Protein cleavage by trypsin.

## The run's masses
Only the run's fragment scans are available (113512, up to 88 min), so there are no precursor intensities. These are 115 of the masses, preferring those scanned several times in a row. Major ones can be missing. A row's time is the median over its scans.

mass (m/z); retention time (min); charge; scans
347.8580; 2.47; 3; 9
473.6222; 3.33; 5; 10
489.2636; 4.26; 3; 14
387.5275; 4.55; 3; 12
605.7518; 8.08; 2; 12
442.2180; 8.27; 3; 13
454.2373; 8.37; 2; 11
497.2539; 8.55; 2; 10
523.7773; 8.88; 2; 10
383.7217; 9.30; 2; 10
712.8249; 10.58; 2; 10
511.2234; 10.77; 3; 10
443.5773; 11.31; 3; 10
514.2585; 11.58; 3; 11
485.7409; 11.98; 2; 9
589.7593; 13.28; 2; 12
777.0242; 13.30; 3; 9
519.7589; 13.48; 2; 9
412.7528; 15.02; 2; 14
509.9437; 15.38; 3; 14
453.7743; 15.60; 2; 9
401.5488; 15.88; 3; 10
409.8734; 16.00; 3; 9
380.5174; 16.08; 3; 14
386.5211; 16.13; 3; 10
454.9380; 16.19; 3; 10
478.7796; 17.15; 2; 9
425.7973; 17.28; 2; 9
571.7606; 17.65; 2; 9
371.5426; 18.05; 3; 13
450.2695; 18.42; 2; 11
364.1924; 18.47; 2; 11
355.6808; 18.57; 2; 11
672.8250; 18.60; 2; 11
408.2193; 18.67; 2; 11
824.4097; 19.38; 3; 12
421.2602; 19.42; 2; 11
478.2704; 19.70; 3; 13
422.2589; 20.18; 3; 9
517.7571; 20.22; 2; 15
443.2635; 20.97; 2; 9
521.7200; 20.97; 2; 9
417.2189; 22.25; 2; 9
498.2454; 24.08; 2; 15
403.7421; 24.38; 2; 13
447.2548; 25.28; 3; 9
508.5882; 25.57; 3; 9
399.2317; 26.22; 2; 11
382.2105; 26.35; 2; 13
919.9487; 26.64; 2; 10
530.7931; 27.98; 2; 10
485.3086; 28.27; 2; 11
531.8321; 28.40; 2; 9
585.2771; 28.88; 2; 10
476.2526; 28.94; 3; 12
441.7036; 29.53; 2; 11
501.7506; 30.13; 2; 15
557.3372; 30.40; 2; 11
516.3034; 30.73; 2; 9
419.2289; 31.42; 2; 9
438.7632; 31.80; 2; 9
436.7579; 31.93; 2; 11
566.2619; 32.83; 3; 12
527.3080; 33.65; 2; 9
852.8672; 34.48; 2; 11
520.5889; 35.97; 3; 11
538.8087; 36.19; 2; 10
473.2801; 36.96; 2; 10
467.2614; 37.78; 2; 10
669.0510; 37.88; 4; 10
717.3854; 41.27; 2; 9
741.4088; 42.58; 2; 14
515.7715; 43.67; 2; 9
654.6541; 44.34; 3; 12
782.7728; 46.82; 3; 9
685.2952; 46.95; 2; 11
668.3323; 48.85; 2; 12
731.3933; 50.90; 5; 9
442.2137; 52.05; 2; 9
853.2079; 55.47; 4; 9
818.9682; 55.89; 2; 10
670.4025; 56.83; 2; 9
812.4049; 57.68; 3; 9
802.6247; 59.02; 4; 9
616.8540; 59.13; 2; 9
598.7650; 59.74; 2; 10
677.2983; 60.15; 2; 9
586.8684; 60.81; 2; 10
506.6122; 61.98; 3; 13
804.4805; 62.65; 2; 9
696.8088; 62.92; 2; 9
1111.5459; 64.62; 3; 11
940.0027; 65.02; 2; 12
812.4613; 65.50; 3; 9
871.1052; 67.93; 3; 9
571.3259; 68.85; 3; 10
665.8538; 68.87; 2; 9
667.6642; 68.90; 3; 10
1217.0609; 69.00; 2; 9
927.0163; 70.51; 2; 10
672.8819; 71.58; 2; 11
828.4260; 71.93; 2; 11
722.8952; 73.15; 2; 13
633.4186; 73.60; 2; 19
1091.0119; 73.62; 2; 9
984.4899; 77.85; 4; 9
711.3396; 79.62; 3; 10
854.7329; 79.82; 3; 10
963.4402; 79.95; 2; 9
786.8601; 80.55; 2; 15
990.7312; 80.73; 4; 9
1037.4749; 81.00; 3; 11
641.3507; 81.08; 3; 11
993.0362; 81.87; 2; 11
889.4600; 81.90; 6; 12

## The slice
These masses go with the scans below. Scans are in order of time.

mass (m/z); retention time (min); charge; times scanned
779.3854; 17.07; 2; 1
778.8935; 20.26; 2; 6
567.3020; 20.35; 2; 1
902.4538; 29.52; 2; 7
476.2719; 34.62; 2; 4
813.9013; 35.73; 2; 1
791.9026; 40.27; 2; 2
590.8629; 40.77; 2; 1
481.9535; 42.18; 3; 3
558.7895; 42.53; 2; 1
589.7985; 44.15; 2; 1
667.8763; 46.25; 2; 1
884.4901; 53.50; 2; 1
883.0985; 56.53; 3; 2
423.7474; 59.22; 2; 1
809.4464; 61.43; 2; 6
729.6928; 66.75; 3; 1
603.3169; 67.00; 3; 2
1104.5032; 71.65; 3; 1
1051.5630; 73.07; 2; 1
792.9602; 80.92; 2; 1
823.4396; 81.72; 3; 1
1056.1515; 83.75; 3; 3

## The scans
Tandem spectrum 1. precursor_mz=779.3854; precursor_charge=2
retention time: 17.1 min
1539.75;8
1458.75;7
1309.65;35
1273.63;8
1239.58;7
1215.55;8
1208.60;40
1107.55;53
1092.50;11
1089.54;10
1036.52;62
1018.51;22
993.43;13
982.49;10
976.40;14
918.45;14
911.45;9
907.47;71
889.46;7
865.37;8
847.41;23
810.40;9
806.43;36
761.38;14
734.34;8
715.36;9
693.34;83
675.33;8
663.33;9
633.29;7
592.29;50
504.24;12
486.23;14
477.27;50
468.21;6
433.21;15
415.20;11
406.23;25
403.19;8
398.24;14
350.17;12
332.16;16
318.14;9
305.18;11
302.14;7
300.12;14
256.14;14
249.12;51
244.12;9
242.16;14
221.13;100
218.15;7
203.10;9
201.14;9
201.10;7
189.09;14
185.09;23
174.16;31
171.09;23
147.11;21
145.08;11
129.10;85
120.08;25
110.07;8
Suggested sequence: TFTTAETITN[+0.9840]ATSAK 0.99
What each peak is:
m/z 120.08: immonium F
m/z 129.10: y1-H2O
m/z 185.09: int. TT-H2O
m/z 189.09: int. TS
m/z 203.10: int. TT
m/z 218.15: y2
m/z 221.13: a2
m/z 249.12: b2
m/z 302.14: int. TAE
m/z 305.18: y3
m/z 332.16: b3-H2O
m/z 350.17: b3
m/z 406.23: y4
m/z 433.21: b4-H2O
m/z 477.27: y5
m/z 504.24: b5-H2O
m/z 592.29: y6
m/z 633.29: b6-H2O
m/z 675.33: y7-H2O
m/z 693.34: y7
m/z 734.34: b7-H2O
m/z 806.43: y8
m/z 889.46: y9-H2O
m/z 907.47: y9
m/z 1018.51: y10-H2O
m/z 1036.52: y10
m/z 1089.54: y11-H2O
m/z 1107.55: y11
m/z 1208.60: y12
m/z 1309.65: y13

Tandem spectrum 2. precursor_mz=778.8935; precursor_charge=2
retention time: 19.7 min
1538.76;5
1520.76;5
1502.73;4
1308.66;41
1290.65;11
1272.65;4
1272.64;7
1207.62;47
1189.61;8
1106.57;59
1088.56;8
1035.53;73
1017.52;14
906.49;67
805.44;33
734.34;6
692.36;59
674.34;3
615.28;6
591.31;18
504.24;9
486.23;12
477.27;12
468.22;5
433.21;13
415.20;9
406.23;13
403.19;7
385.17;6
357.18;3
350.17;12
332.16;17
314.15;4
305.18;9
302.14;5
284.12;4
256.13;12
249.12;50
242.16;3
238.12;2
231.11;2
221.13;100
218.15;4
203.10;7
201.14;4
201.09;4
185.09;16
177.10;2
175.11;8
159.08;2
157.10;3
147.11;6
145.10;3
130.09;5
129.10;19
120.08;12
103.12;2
Relative to scan 1, the neutral mass is about 0.98 Da lighter. Shared peaks include that scan's b2, b3, y2, y3, y4 and y5. Moved by the same mass: that scan's y6 to 591.31, y7 to 692.36, y8 to 805.44, y9 to 906.49, y10 to 1035.53.
Suggested sequence: TFTTAETITNATSAK 0.99
What each peak is:
m/z 120.08: immonium F
m/z 129.10: y1-H2O
m/z 130.09: y1-NH3
m/z 147.11: y1
m/z 159.08: int. SA
m/z 185.09: int. TT-H2O
m/z 201.09: int. AE
m/z 203.10: int. TT
m/z 218.15: y2
m/z 221.13: a2
m/z 231.11: b2-H2O
m/z 249.12: b2
m/z 302.14: int. TAE
m/z 305.18: y3
m/z 332.16: b3-H2O
m/z 350.17: b3
m/z 406.23: y4
m/z 433.21: b4-H2O
m/z 477.27: y5
m/z 504.24: b5-H2O
m/z 591.31: y6
m/z 674.34: y7-H2O
m/z 692.36: y7
m/z 734.34: b7-H2O
m/z 805.44: y8
m/z 906.49: y9
m/z 1017.52: y10-H2O
m/z 1035.53: y10
m/z 1088.56: y11-H2O
m/z 1106.57: y11
m/z 1189.61: y12-H2O
m/z 1207.62: y12
m/z 1290.65: y13-H2O
m/z 1308.66: y13

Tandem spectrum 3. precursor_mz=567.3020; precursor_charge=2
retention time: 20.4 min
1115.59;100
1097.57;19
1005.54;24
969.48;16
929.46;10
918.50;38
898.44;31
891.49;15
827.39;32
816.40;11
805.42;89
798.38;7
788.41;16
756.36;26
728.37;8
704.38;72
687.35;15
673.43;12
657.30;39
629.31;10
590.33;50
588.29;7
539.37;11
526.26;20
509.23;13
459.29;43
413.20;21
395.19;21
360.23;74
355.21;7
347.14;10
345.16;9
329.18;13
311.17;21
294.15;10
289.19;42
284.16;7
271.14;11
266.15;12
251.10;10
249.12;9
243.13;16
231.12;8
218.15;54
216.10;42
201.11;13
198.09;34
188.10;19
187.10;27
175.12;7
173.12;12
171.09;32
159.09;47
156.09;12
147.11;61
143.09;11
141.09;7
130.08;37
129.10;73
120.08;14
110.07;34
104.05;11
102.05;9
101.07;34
Suggested sequence: QSLTNMVAAAK 0.99
What each peak is:
m/z 101.07: a1
m/z 104.05: immonium M
m/z 147.11: y1
m/z 188.10: a2
m/z 198.09: b2-H2O
m/z 216.10: b2
m/z 218.15: y2
m/z 231.12: int. MV
m/z 289.19: y3
m/z 311.17: b3-H2O
m/z 329.18: b3
m/z 347.14: int. TNM
m/z 360.23: y4
m/z 413.20: b4-NH3
m/z 459.29: y5
m/z 526.26: b5-H2O
m/z 590.33: y6
m/z 657.30: b6-H2O
m/z 687.35: y7-NH3
m/z 704.38: y7
m/z 756.36: b7-H2O
m/z 788.41: y8-NH3
m/z 805.42: y8
m/z 898.44: b9-H2O
m/z 918.50: y9
m/z 969.48: b10-H2O
m/z 1005.54: y10

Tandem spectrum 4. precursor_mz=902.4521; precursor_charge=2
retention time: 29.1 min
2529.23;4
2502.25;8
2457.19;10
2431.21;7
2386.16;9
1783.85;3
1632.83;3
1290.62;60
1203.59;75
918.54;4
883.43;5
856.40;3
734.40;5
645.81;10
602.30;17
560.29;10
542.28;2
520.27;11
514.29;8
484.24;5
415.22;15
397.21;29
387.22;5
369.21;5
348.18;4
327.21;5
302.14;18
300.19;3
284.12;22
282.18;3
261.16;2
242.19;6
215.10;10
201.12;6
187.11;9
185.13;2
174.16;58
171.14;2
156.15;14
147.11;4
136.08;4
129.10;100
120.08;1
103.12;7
Suggested sequence: DVSIVSPEGGETITASGGK 0.99
What each peak is:
m/z 129.10: y1-H2O
m/z 147.11: y1
m/z 187.11: a2
m/z 201.12: int. SI
m/z 215.10: b2
m/z 261.16: y3
m/z 282.18: int. VSI-H2O
m/z 284.12: b3-H2O
m/z 300.19: int. VSI
m/z 302.14: b3
m/z 397.21: b4-H2O
m/z 415.22: b4
m/z 514.29: b5
m/z 520.27: y6
m/z 602.30: y13²⁺
m/z 645.81: y14²⁺
m/z 734.40: y8
m/z 1203.59: y13
m/z 1290.62: y14

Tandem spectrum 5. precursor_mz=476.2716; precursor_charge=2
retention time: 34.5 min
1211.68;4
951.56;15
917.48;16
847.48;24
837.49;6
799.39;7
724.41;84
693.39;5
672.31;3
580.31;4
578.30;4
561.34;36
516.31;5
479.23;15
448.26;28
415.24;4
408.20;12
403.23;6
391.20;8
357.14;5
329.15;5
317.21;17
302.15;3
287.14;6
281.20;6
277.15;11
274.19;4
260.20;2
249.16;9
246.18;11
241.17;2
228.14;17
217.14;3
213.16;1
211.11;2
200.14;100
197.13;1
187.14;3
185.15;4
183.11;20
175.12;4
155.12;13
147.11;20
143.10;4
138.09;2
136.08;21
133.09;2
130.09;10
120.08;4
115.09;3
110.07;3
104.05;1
Suggested sequence: NLYIMAVK 0.99
What each peak is:
m/z 104.05: immonium M
m/z 130.09: y1-NH3
m/z 136.08: immonium Y
m/z 147.11: y1
m/z 200.14: a2
m/z 211.11: b2-NH3
m/z 228.14: b2
m/z 246.18: y2
m/z 249.16: int. LY-CO
m/z 277.15: int. LY
m/z 302.15: int. MAV
m/z 317.21: y3
m/z 391.20: b3
m/z 408.20: int. YIM
m/z 415.24: int. IMAV
m/z 448.26: y4
m/z 479.23: int. YIMA
m/z 561.34: y5
m/z 724.41: y6
m/z 837.49: y7

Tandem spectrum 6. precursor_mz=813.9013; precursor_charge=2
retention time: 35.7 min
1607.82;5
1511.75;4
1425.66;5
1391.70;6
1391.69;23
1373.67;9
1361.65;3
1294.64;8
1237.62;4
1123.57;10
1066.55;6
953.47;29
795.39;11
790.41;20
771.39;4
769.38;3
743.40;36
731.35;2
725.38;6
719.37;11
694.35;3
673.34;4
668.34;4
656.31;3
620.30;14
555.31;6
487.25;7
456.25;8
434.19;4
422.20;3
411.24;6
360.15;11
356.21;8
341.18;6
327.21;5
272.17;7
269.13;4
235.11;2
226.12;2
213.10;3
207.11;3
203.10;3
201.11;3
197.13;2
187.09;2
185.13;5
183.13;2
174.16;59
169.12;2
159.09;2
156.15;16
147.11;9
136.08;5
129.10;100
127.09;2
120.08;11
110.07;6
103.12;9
Suggested sequence: FSPGNGLYAVSVGSDR as its M+1 isotope 0.99
What each peak is:
m/z 120.08: immonium F
m/z 136.08: immonium Y
m/z 207.11: a2
m/z 235.11: b2
m/z 269.13: int. PGN
m/z 360.15: y3-NH3
m/z 620.30: y6
m/z 656.31: b7-NH3
m/z 673.34: b7
m/z 719.37: y7
m/z 731.35: y15-NH3²⁺
m/z 790.41: y8
m/z 953.47: y9
m/z 1066.55: y10
m/z 1123.57: y11
m/z 1237.62: y12
m/z 1294.64: y13
m/z 1373.67: y14-H2O
m/z 1391.69: y14

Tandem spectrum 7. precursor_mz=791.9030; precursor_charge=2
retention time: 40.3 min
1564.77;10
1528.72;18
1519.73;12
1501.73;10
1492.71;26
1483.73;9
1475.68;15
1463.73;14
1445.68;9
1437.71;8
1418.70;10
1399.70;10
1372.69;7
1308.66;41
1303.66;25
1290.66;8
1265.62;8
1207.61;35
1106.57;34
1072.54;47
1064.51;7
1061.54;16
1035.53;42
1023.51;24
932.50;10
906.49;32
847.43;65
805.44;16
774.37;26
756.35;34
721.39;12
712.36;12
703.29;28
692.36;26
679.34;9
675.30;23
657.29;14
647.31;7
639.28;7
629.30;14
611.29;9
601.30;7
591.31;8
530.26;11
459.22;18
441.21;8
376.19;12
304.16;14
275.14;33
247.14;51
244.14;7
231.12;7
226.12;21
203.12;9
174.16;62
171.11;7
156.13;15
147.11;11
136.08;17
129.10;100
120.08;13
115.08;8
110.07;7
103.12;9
Suggested sequence: [+26.0157]-TFTTAETITNATSAK 0.45
What each peak is:
m/z 120.08: immonium F
m/z 129.10: y1-H2O
m/z 147.11: y1
m/z 247.14: a2
m/z 275.14: b2
m/z 376.19: b3
m/z 459.22: b4-H2O
m/z 530.26: b5-H2O
m/z 591.31: y6
m/z 692.36: y7
m/z 805.44: y8
m/z 906.49: y9
m/z 1035.53: y10
m/z 1106.57: y11
m/z 1207.61: y12
m/z 1290.66: y13-H2O
m/z 1308.66: y13
m/z 1418.70: b14-H2O
m/z 1437.71: y14-H2O

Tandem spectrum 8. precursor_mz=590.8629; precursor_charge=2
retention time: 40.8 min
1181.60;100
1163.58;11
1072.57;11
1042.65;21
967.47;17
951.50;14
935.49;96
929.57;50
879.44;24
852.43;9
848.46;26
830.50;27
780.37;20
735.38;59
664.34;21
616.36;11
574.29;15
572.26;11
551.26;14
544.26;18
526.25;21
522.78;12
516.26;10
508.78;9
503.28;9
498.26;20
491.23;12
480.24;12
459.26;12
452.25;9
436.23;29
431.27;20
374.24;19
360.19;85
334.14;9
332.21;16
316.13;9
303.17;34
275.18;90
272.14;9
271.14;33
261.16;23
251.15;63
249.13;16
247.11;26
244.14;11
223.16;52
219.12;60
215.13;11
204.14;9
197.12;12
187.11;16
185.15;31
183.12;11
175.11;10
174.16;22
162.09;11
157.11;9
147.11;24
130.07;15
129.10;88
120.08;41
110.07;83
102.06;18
Suggested sequence: HLVTLLELGGK as its M+1 isotope 0.99
What each peak is:
m/z 102.06: immonium E
m/z 110.07: immonium H
m/z 129.10: y1-H2O
m/z 187.11: y2-NH3
m/z 204.14: y2
m/z 223.16: a2
m/z 251.15: b2
m/z 261.16: y3
m/z 332.21: b3-H2O
m/z 374.24: y4
m/z 503.28: y5
m/z 616.36: y6
m/z 830.50: y8
m/z 929.57: y9
m/z 1042.65: y10

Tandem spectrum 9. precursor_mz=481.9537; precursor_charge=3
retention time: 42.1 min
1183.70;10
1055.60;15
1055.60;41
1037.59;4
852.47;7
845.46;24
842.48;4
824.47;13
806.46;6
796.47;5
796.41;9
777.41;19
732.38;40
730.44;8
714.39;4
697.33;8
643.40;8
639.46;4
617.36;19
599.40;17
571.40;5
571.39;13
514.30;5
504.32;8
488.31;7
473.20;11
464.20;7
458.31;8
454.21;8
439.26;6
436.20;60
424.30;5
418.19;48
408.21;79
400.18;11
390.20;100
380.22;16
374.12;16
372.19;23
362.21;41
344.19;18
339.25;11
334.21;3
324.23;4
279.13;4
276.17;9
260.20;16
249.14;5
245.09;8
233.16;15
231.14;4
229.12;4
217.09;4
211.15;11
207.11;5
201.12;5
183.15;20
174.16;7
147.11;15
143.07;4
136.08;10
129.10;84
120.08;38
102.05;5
Suggested sequence: LFKPIIDEEVLK 0.99
What each peak is:
m/z 102.05: immonium E
m/z 120.08: immonium F
m/z 129.10: y1-H2O
m/z 147.11: y1
m/z 233.16: a2
m/z 260.20: y2
m/z 324.23: int. PII
m/z 488.31: y4
m/z 571.40: a5
m/z 599.40: b5
m/z 617.36: y5
m/z 732.38: y6
m/z 845.46: y7
m/z 1037.59: y9-H2O
m/z 1055.60: y9
m/z 1183.70: y10

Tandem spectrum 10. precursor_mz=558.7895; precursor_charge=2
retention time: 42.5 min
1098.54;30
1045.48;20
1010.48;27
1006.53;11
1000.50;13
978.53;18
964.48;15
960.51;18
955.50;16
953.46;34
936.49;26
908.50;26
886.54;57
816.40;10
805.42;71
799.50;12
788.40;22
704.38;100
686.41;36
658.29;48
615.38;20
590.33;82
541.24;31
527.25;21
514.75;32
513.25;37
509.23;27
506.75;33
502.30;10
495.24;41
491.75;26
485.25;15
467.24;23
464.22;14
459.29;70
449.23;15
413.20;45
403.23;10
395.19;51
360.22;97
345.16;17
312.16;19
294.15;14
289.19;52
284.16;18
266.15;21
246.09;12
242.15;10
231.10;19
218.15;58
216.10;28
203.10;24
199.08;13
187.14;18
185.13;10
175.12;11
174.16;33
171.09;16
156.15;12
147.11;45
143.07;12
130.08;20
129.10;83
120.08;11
Compared with scan 3, the neutral mass is about 17.03 Da lighter. Shared peaks include scan 3's y1, y3, y4, y5, y6, y7 and y8. Moved by the same mass: scan 3's b3 to 312.16.
Suggested sequence: [-17.0265]-QSLTNMVAAAK 0.99
What each peak is:
m/z 129.10: y1-H2O
m/z 147.11: y1
m/z 242.15: int. VAA
m/z 246.09: int. NM
m/z 284.16: a3
m/z 289.19: y3
m/z 294.15: b3-H2O
m/z 312.16: b3
m/z 345.16: int. NMV
m/z 360.22: y4
m/z 395.19: b4-H2O
m/z 413.20: b4
m/z 459.29: y5
m/z 509.23: b5-H2O
m/z 527.25: b5
m/z 590.33: y6
m/z 658.29: b6
m/z 704.38: y7
m/z 788.40: y8-NH3
m/z 805.42: y8
Another precursor seems to contribute: TESLALVIDR/2 at m/z 558.81, with b2 231.10, y3 403.23, y4 502.30, y5 615.38, y7 799.50, y8 886.54

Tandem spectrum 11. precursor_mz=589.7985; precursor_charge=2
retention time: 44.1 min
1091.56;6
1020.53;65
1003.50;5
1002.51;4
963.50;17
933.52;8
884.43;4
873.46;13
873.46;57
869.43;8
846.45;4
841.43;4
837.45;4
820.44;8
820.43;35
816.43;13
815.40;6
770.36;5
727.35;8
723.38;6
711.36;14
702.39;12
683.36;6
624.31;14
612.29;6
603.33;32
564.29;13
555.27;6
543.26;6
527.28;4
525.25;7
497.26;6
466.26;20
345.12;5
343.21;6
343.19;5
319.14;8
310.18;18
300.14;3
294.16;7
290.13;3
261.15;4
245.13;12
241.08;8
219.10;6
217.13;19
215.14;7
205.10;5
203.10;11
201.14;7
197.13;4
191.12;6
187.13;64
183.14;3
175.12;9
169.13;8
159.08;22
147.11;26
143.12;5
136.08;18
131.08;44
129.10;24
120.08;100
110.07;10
Suggested sequence: SAFGNVHGVYK 0.99
What each peak is:
m/z 110.07: immonium H
m/z 120.08: immonium F
m/z 131.08: a2
m/z 136.08: immonium Y
m/z 147.11: y1
m/z 159.08: b2
m/z 205.10: int. FG
m/z 294.16: int. VHG
m/z 310.18: y2
m/z 319.14: int. FGN
m/z 343.19: y6-NH3²⁺
m/z 466.26: y4
m/z 603.33: y5
m/z 702.39: y6
m/z 770.36: b8
m/z 816.43: y7
m/z 841.43: a9
m/z 869.43: b9
m/z 873.46: y8
m/z 1003.50: y9-NH3
m/z 1020.53: y9
m/z 1091.56: y10

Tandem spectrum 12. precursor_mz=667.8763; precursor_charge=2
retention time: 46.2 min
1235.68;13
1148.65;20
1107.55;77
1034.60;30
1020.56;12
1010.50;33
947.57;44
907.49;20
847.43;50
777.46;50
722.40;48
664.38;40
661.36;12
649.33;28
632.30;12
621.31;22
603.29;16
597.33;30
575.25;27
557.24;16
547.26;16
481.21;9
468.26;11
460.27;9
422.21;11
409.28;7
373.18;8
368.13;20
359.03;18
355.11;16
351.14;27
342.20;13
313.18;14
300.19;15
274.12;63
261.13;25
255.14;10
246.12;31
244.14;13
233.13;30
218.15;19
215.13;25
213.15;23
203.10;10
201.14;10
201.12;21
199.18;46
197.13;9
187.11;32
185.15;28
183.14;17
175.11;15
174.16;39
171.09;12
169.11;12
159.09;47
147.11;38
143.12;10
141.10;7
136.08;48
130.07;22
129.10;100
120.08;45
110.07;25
Suggested sequence: VSNSGLLFQTLR 0.90
What each peak is:
m/z 120.08: immonium F
m/z 664.38: y5
m/z 777.46: y6
m/z 947.57: y8
m/z 1034.60: y9
m/z 1148.65: y10
m/z 1235.68: y11

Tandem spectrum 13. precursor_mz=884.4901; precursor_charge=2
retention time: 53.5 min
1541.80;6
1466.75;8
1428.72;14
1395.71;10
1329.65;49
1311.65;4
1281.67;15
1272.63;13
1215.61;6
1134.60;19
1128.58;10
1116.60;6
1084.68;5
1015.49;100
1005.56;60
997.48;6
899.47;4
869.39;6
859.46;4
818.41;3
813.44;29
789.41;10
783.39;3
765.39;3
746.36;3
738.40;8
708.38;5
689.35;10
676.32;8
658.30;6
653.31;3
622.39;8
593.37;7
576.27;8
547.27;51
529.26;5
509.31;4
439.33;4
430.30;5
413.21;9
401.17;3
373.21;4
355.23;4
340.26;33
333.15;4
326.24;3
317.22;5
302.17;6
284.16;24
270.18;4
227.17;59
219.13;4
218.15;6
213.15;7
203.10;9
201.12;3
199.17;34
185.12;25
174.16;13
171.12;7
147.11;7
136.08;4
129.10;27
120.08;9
Suggested sequence: IILVGGSIPELEPTSDK 0.99
What each peak is:
m/z 129.10: y1-H2O
m/z 147.11: y1
m/z 227.17: b2
m/z 340.26: b3
m/z 401.17: int. PTSD
m/z 439.33: b4
m/z 529.26: y5-H2O
m/z 547.27: y5
m/z 622.39: b7-H2O
m/z 658.30: y6-H2O
m/z 676.32: y6
m/z 789.41: y7
m/z 997.48: y9-H2O
m/z 1015.49: y9
m/z 1128.58: y10
m/z 1215.61: y11
m/z 1272.63: y12
m/z 1311.65: y13-H2O
m/z 1329.65: y13
m/z 1428.72: y14
m/z 1541.80: y15

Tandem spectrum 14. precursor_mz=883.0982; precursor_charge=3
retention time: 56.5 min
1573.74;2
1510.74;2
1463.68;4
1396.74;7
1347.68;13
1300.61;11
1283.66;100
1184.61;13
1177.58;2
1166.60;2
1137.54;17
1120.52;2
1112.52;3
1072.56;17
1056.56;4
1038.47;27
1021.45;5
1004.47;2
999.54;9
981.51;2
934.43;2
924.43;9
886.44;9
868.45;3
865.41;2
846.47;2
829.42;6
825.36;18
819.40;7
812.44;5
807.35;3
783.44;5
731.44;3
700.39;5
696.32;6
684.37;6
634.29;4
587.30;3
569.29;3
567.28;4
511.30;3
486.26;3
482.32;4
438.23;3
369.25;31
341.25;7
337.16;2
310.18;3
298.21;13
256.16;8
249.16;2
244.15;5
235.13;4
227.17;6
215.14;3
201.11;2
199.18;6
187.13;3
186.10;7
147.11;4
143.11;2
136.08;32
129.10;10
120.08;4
Suggested sequence: KDELTLEGIGQYYVNVEEEQYK 0.99
What each peak is:
m/z 136.08: immonium Y
m/z 147.11: y1
m/z 215.14: int. LT
m/z 310.18: y2
m/z 438.23: y3
m/z 486.26: b4
m/z 567.28: y4
m/z 569.29: b5-H2O
m/z 587.30: b5
m/z 696.32: y5
m/z 700.39: b6
m/z 807.35: y6-H2O
m/z 825.36: y6
m/z 829.42: b7
m/z 868.45: b8-H2O
m/z 886.44: b8
m/z 924.43: y7
m/z 999.54: b9
m/z 1021.45: y8-NH3
m/z 1038.47: y8
m/z 1056.56: b10
m/z 1120.52: y9-NH3
m/z 1137.54: y9
m/z 1166.60: b11-H2O
m/z 1184.61: b11
m/z 1300.61: y10
m/z 1347.68: b12
m/z 1463.68: y11
m/z 1510.74: b13

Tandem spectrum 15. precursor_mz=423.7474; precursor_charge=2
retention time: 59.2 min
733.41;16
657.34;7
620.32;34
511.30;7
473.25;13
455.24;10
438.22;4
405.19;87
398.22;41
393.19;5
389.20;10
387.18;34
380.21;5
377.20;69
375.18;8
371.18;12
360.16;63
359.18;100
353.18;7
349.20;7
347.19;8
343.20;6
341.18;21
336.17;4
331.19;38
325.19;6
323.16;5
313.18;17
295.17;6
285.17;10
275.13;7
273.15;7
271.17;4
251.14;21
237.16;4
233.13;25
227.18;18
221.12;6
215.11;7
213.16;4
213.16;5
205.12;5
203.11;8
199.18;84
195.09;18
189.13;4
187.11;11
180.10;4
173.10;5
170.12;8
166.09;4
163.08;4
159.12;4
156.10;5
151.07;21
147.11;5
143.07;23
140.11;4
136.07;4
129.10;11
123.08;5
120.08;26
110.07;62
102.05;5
Suggested sequence: LLFLHGF 0.95
What each peak is:
m/z 110.07: immonium H
m/z 120.08: immonium F
m/z 166.09: y1
m/z 199.18: a2
m/z 227.18: b2
m/z 360.16: y3
m/z 398.22: int. FLH
m/z 473.25: y4
m/z 511.30: int. LFLH
m/z 620.32: y5
m/z 733.41: y6

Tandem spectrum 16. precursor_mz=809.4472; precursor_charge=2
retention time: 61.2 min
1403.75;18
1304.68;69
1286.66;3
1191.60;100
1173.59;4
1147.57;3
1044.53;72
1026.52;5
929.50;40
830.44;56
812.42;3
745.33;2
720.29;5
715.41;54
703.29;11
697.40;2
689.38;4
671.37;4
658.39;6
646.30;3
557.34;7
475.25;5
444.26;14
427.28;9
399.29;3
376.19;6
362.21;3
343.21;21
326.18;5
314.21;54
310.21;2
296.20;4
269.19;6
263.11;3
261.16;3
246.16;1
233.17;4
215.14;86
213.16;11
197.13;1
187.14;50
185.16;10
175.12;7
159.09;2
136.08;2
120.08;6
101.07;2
Suggested sequence: TLVLFDVDGTLTPAR 0.99
What each peak is:
m/z 120.08: immonium F
m/z 175.12: y1
m/z 185.16: int. LV-CO
m/z 187.14: a2
m/z 197.13: b2-H2O
m/z 213.16: int. LV
m/z 215.14: b2
m/z 233.17: int. LF-CO
m/z 246.16: y2
m/z 261.16: int. LF
m/z 296.20: b3-H2O
m/z 314.21: b3
m/z 326.18: y3-NH3
m/z 343.21: y3
m/z 376.19: int. LFD
m/z 444.26: y4
m/z 475.25: int. VLFD
m/z 557.34: y5
m/z 658.39: y6
m/z 671.37: b6-H2O
m/z 689.38: b6
m/z 697.40: y7-H2O
m/z 715.41: y7
m/z 812.42: y8-H2O
m/z 830.44: y8
m/z 929.50: y9
m/z 1026.52: y10-H2O
m/z 1044.53: y10
m/z 1173.59: y11-H2O
m/z 1191.60: y11
m/z 1286.66: y12-H2O
m/z 1304.68: y12
m/z 1403.75: y13

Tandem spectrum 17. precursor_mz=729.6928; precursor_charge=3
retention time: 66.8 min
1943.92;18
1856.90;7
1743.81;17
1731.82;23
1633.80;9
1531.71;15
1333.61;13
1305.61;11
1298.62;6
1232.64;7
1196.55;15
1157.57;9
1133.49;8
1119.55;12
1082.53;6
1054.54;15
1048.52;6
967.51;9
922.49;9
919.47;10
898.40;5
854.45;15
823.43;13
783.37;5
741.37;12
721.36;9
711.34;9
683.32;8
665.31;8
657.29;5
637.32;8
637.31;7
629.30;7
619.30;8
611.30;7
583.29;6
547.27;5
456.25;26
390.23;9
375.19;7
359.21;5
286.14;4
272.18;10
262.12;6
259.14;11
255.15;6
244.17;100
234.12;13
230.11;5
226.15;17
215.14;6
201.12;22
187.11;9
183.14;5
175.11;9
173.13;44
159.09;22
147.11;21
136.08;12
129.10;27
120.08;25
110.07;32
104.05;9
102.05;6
Suggested sequence: SIMGWAHDIANHLGLDPDPK 0.99
What each peak is:
m/z 104.05: immonium M
m/z 110.07: immonium H
m/z 147.11: y1
m/z 159.09: immonium W
m/z 173.13: a2
m/z 201.12: b2
m/z 244.17: y2
m/z 286.14: y5²⁺
m/z 456.25: y4
m/z 741.37: y7
m/z 783.37: b7
m/z 854.45: y8
m/z 898.40: b8
m/z 1196.55: b11
m/z 1305.61: a12
m/z 1333.61: b12
m/z 1731.82: b16
m/z 1943.92: b18

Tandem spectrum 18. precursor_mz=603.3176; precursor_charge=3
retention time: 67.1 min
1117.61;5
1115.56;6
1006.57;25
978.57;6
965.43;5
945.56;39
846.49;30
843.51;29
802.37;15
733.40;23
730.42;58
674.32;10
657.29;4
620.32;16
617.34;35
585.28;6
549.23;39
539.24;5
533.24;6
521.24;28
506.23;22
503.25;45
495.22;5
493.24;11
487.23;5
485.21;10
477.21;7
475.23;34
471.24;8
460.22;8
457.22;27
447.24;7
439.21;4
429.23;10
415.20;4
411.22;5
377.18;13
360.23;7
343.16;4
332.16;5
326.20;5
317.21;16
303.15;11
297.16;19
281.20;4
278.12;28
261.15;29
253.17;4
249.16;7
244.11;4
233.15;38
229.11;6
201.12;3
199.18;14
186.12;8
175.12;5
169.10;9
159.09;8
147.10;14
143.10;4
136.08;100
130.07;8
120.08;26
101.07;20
Suggested sequence: YNVEPAQYLINWGLK 0.99
What each peak is:
m/z 101.07: immonium Q
m/z 136.08: immonium Y
m/z 159.09: immonium W
m/z 278.12: b2
m/z 297.16: int. PAQ
m/z 343.16: int. NVE
m/z 377.18: b3
m/z 460.22: int. PAQY
m/z 471.24: int. INWG
m/z 506.23: b4
m/z 617.34: y5
m/z 657.29: b6-NH3
m/z 674.32: b6
m/z 730.42: y6
m/z 802.37: b7
m/z 843.51: y7
m/z 965.43: b8
m/z 1006.57: y8
m/z 1117.61: y9-NH3

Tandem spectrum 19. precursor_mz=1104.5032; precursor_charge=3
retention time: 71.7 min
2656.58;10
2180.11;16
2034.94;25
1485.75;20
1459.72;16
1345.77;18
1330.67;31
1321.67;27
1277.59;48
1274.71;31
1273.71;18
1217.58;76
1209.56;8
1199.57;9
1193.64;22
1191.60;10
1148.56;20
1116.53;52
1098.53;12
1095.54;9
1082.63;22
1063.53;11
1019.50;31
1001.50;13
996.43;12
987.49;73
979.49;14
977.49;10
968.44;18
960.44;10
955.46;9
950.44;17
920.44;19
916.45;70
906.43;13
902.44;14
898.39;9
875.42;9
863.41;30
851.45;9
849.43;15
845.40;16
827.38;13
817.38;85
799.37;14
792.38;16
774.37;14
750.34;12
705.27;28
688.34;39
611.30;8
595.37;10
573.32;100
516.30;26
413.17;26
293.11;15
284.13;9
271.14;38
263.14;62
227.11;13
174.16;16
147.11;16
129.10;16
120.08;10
Suggested sequence: LGLDETYAGVEEPEGEYELTEAVEDGPRPF 0.99
What each peak is:
m/z 120.08: immonium F
m/z 263.14: y2
m/z 284.13: int. PEG
m/z 293.11: int. EY
m/z 413.17: int. EPEG
m/z 516.30: y4
m/z 573.32: y5
m/z 611.30: b6-H2O
m/z 688.34: y6
m/z 705.27: int. PEGEYE
m/z 774.37: b7-H2O
m/z 792.38: b7
m/z 799.37: y7-H2O
m/z 817.38: y7
m/z 845.40: b8-H2O
m/z 863.41: b8
m/z 902.44: b9-H2O
m/z 916.45: y8
m/z 920.44: b9
m/z 960.44: y17-H2O²⁺
m/z 987.49: y9
m/z 1001.50: b10-H2O
m/z 1019.50: b10
m/z 1098.53: y10-H2O
m/z 1116.53: y10
m/z 1148.56: b11
m/z 1199.57: y11-H2O
m/z 1217.58: y11
m/z 1277.59: b12
m/z 1330.67: y12
m/z 1459.72: y13
m/z 2034.94: y18

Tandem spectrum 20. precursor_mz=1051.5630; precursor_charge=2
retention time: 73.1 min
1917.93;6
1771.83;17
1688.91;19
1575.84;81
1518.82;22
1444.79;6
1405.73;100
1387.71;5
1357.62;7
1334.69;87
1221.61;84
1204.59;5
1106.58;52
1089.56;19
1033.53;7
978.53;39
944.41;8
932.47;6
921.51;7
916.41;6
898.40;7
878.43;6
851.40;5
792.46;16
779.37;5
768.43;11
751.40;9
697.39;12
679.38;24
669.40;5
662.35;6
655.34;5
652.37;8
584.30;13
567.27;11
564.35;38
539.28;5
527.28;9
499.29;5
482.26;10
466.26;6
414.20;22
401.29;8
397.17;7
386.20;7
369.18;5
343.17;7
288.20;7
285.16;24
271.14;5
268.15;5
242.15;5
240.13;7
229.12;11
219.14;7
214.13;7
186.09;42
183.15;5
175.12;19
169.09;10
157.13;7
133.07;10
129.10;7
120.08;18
Suggested sequence: ANVELGLALDQGEIDYLIR 0.99
What each peak is:
m/z 175.12: y1
m/z 242.15: int. GLA
m/z 285.16: b3
m/z 288.20: y2
m/z 386.20: a4
m/z 397.17: b4-NH3
m/z 401.29: y3
m/z 414.20: b4
m/z 527.28: b5
m/z 564.35: y4
m/z 567.27: b6-NH3
m/z 584.30: b6
m/z 662.35: y5-NH3
m/z 679.38: y5
m/z 697.39: b7
m/z 751.40: b8-NH3
m/z 768.43: b8
m/z 792.46: y6
m/z 921.51: y7
m/z 978.53: y8
m/z 1089.56: y9-NH3
m/z 1106.58: y9
m/z 1204.59: y10-NH3
m/z 1221.61: y10
m/z 1334.69: y11
m/z 1387.71: y12-H2O
m/z 1405.73: y12
m/z 1518.82: y13
m/z 1575.84: y14
m/z 1688.91: y15

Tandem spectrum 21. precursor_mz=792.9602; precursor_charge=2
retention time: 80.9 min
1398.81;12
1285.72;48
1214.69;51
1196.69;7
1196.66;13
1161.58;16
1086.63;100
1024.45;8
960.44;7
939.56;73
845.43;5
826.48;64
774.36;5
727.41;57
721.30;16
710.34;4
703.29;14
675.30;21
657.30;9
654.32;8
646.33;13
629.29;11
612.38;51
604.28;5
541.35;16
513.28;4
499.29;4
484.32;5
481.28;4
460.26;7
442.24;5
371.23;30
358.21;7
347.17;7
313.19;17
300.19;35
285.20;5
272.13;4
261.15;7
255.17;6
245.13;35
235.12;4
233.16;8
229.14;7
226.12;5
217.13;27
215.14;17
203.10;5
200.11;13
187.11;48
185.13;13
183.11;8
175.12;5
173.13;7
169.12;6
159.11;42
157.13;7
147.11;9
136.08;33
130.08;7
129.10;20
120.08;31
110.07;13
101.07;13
Suggested sequence: SVLAQFLVDAGIRPV 0.99
What each peak is:
m/z 101.07: immonium Q
m/z 120.08: immonium F
m/z 187.11: b2
m/z 215.14: y2
m/z 300.19: b3
m/z 313.19: int. LAQ
m/z 347.17: int. AQF
m/z 371.23: b4
m/z 460.26: int. LAQF
m/z 481.28: b5-H2O
m/z 484.32: y4
m/z 499.29: b5
m/z 541.35: y5
m/z 612.38: y6
m/z 727.41: y7
m/z 826.48: y8
m/z 939.56: y9
m/z 1086.63: y10
m/z 1196.66: b12-H2O
m/z 1196.69: y11-H2O
m/z 1214.69: b12
m/z 1285.72: y12
m/z 1398.81: y13

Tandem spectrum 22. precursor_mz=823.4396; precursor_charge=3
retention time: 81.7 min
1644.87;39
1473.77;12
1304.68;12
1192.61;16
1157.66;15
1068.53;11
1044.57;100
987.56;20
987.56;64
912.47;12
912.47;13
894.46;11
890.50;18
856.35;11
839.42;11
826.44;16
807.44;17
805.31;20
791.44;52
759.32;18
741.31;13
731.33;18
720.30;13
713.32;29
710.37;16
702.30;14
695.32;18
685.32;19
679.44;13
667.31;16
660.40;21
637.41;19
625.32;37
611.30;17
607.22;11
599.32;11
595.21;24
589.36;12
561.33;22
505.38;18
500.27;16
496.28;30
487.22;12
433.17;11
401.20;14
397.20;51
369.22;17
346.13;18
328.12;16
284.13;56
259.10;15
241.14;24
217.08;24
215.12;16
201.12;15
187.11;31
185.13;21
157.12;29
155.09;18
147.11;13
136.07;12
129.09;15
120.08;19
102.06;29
Suggested sequence: no confident match
Seems to contain ions of: AITDVVNIGIGGSDLGPVMVTEALK/3 at m/z 823.78, with b4 401.20, b5 500.27, y6 660.40, y7 791.44, y8 890.50, y9 987.56, y10 1044.57, y11 1157.66, y15 1473.77

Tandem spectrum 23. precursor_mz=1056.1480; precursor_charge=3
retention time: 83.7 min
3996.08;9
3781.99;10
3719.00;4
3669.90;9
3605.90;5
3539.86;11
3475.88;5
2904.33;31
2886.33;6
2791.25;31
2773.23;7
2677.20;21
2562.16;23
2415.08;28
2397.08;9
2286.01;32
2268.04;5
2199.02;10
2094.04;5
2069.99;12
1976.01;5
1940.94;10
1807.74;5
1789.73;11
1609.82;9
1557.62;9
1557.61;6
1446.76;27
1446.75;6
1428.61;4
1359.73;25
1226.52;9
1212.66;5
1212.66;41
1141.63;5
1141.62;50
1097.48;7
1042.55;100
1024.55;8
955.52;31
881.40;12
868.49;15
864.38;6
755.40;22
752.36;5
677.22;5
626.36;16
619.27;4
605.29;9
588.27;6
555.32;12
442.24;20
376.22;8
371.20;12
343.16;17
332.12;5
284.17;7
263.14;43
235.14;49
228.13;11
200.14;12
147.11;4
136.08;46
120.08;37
Suggested sequence: YVLNDFESEESDEYSFAVSSLEALASHK 0.99
What each peak is:
m/z 120.08: immonium F
m/z 136.08: immonium Y
m/z 200.14: int. LN-CO
m/z 228.13: int. LN
m/z 235.14: a2
m/z 263.14: b2
m/z 284.17: y2
m/z 343.16: int. LND
m/z 371.20: y3
m/z 376.22: b3
m/z 442.24: y4
m/z 555.32: y5
m/z 588.27: b5-NH3
m/z 605.29: b5
m/z 626.36: y6
m/z 752.36: b6
m/z 755.40: y7
m/z 864.38: b7-NH3
m/z 868.49: y8
m/z 881.40: b7
m/z 955.52: y9
m/z 1024.55: y10-H2O
m/z 1042.55: y10
m/z 1097.48: b9
m/z 1141.62: y11
m/z 1212.66: y12
m/z 1226.52: b10
m/z 1359.73: y13
m/z 1428.61: b12
m/z 1446.76: y14
m/z 1557.62: b13
m/z 1609.82: y15
m/z 1789.73: b15-H2O
m/z 1807.74: b15
m/z 1940.94: y18
m/z 2069.99: y19
m/z 2199.02: y20
m/z 2268.04: y21-H2O
m/z 2286.01: y21
m/z 2397.08: y22-H2O
m/z 2415.08: y22
m/z 2562.16: y23
m/z 2677.20: y24
m/z 2773.23: y25-H2O
m/z 2791.25: y25
m/z 2886.33: y26-H2O
m/z 2904.33: y26

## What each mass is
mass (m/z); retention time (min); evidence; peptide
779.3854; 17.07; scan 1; TFTTAETITN[+0.9840]ATSAK
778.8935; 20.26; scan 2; TFTTAETITNATSAK
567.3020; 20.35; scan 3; QSLTNMVAAAK
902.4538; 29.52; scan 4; DVSIVSPEGGETITASGGK
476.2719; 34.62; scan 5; NLYIMAVK
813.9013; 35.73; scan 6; FSPGNGLYAVSVGSDR as its M+1 isotope
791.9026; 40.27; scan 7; [+26.0157]-TFTTAETITNATSAK (only a guess)
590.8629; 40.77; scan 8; HLVTLLELGGK as its M+1 isotope
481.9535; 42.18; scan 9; LFKPIIDEEVLK
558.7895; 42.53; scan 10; [-17.0265]-QSLTNMVAAAK
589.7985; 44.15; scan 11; SAFGNVHGVYK
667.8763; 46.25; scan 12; VSNSGLLFQTLR
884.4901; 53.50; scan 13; IILVGGSIPELEPTSDK
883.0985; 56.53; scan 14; KDELTLEGIGQYYVNVEEEQYK
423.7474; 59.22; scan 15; LLFLHGF
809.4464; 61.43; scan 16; TLVLFDVDGTLTPAR
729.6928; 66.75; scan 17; SIMGWAHDIANHLGLDPDPK
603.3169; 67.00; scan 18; YNVEPAQYLINWGLK
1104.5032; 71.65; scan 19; LGLDETYAGVEEPEGEYELTEAVEDGPRPF
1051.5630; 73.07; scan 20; ANVELGLALDQGEIDYLIR
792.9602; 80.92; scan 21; SVLAQFLVDAGIRPV
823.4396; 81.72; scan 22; not assigned
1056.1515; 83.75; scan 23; YVLNDFESEESDEYSFAVSSLEALASHK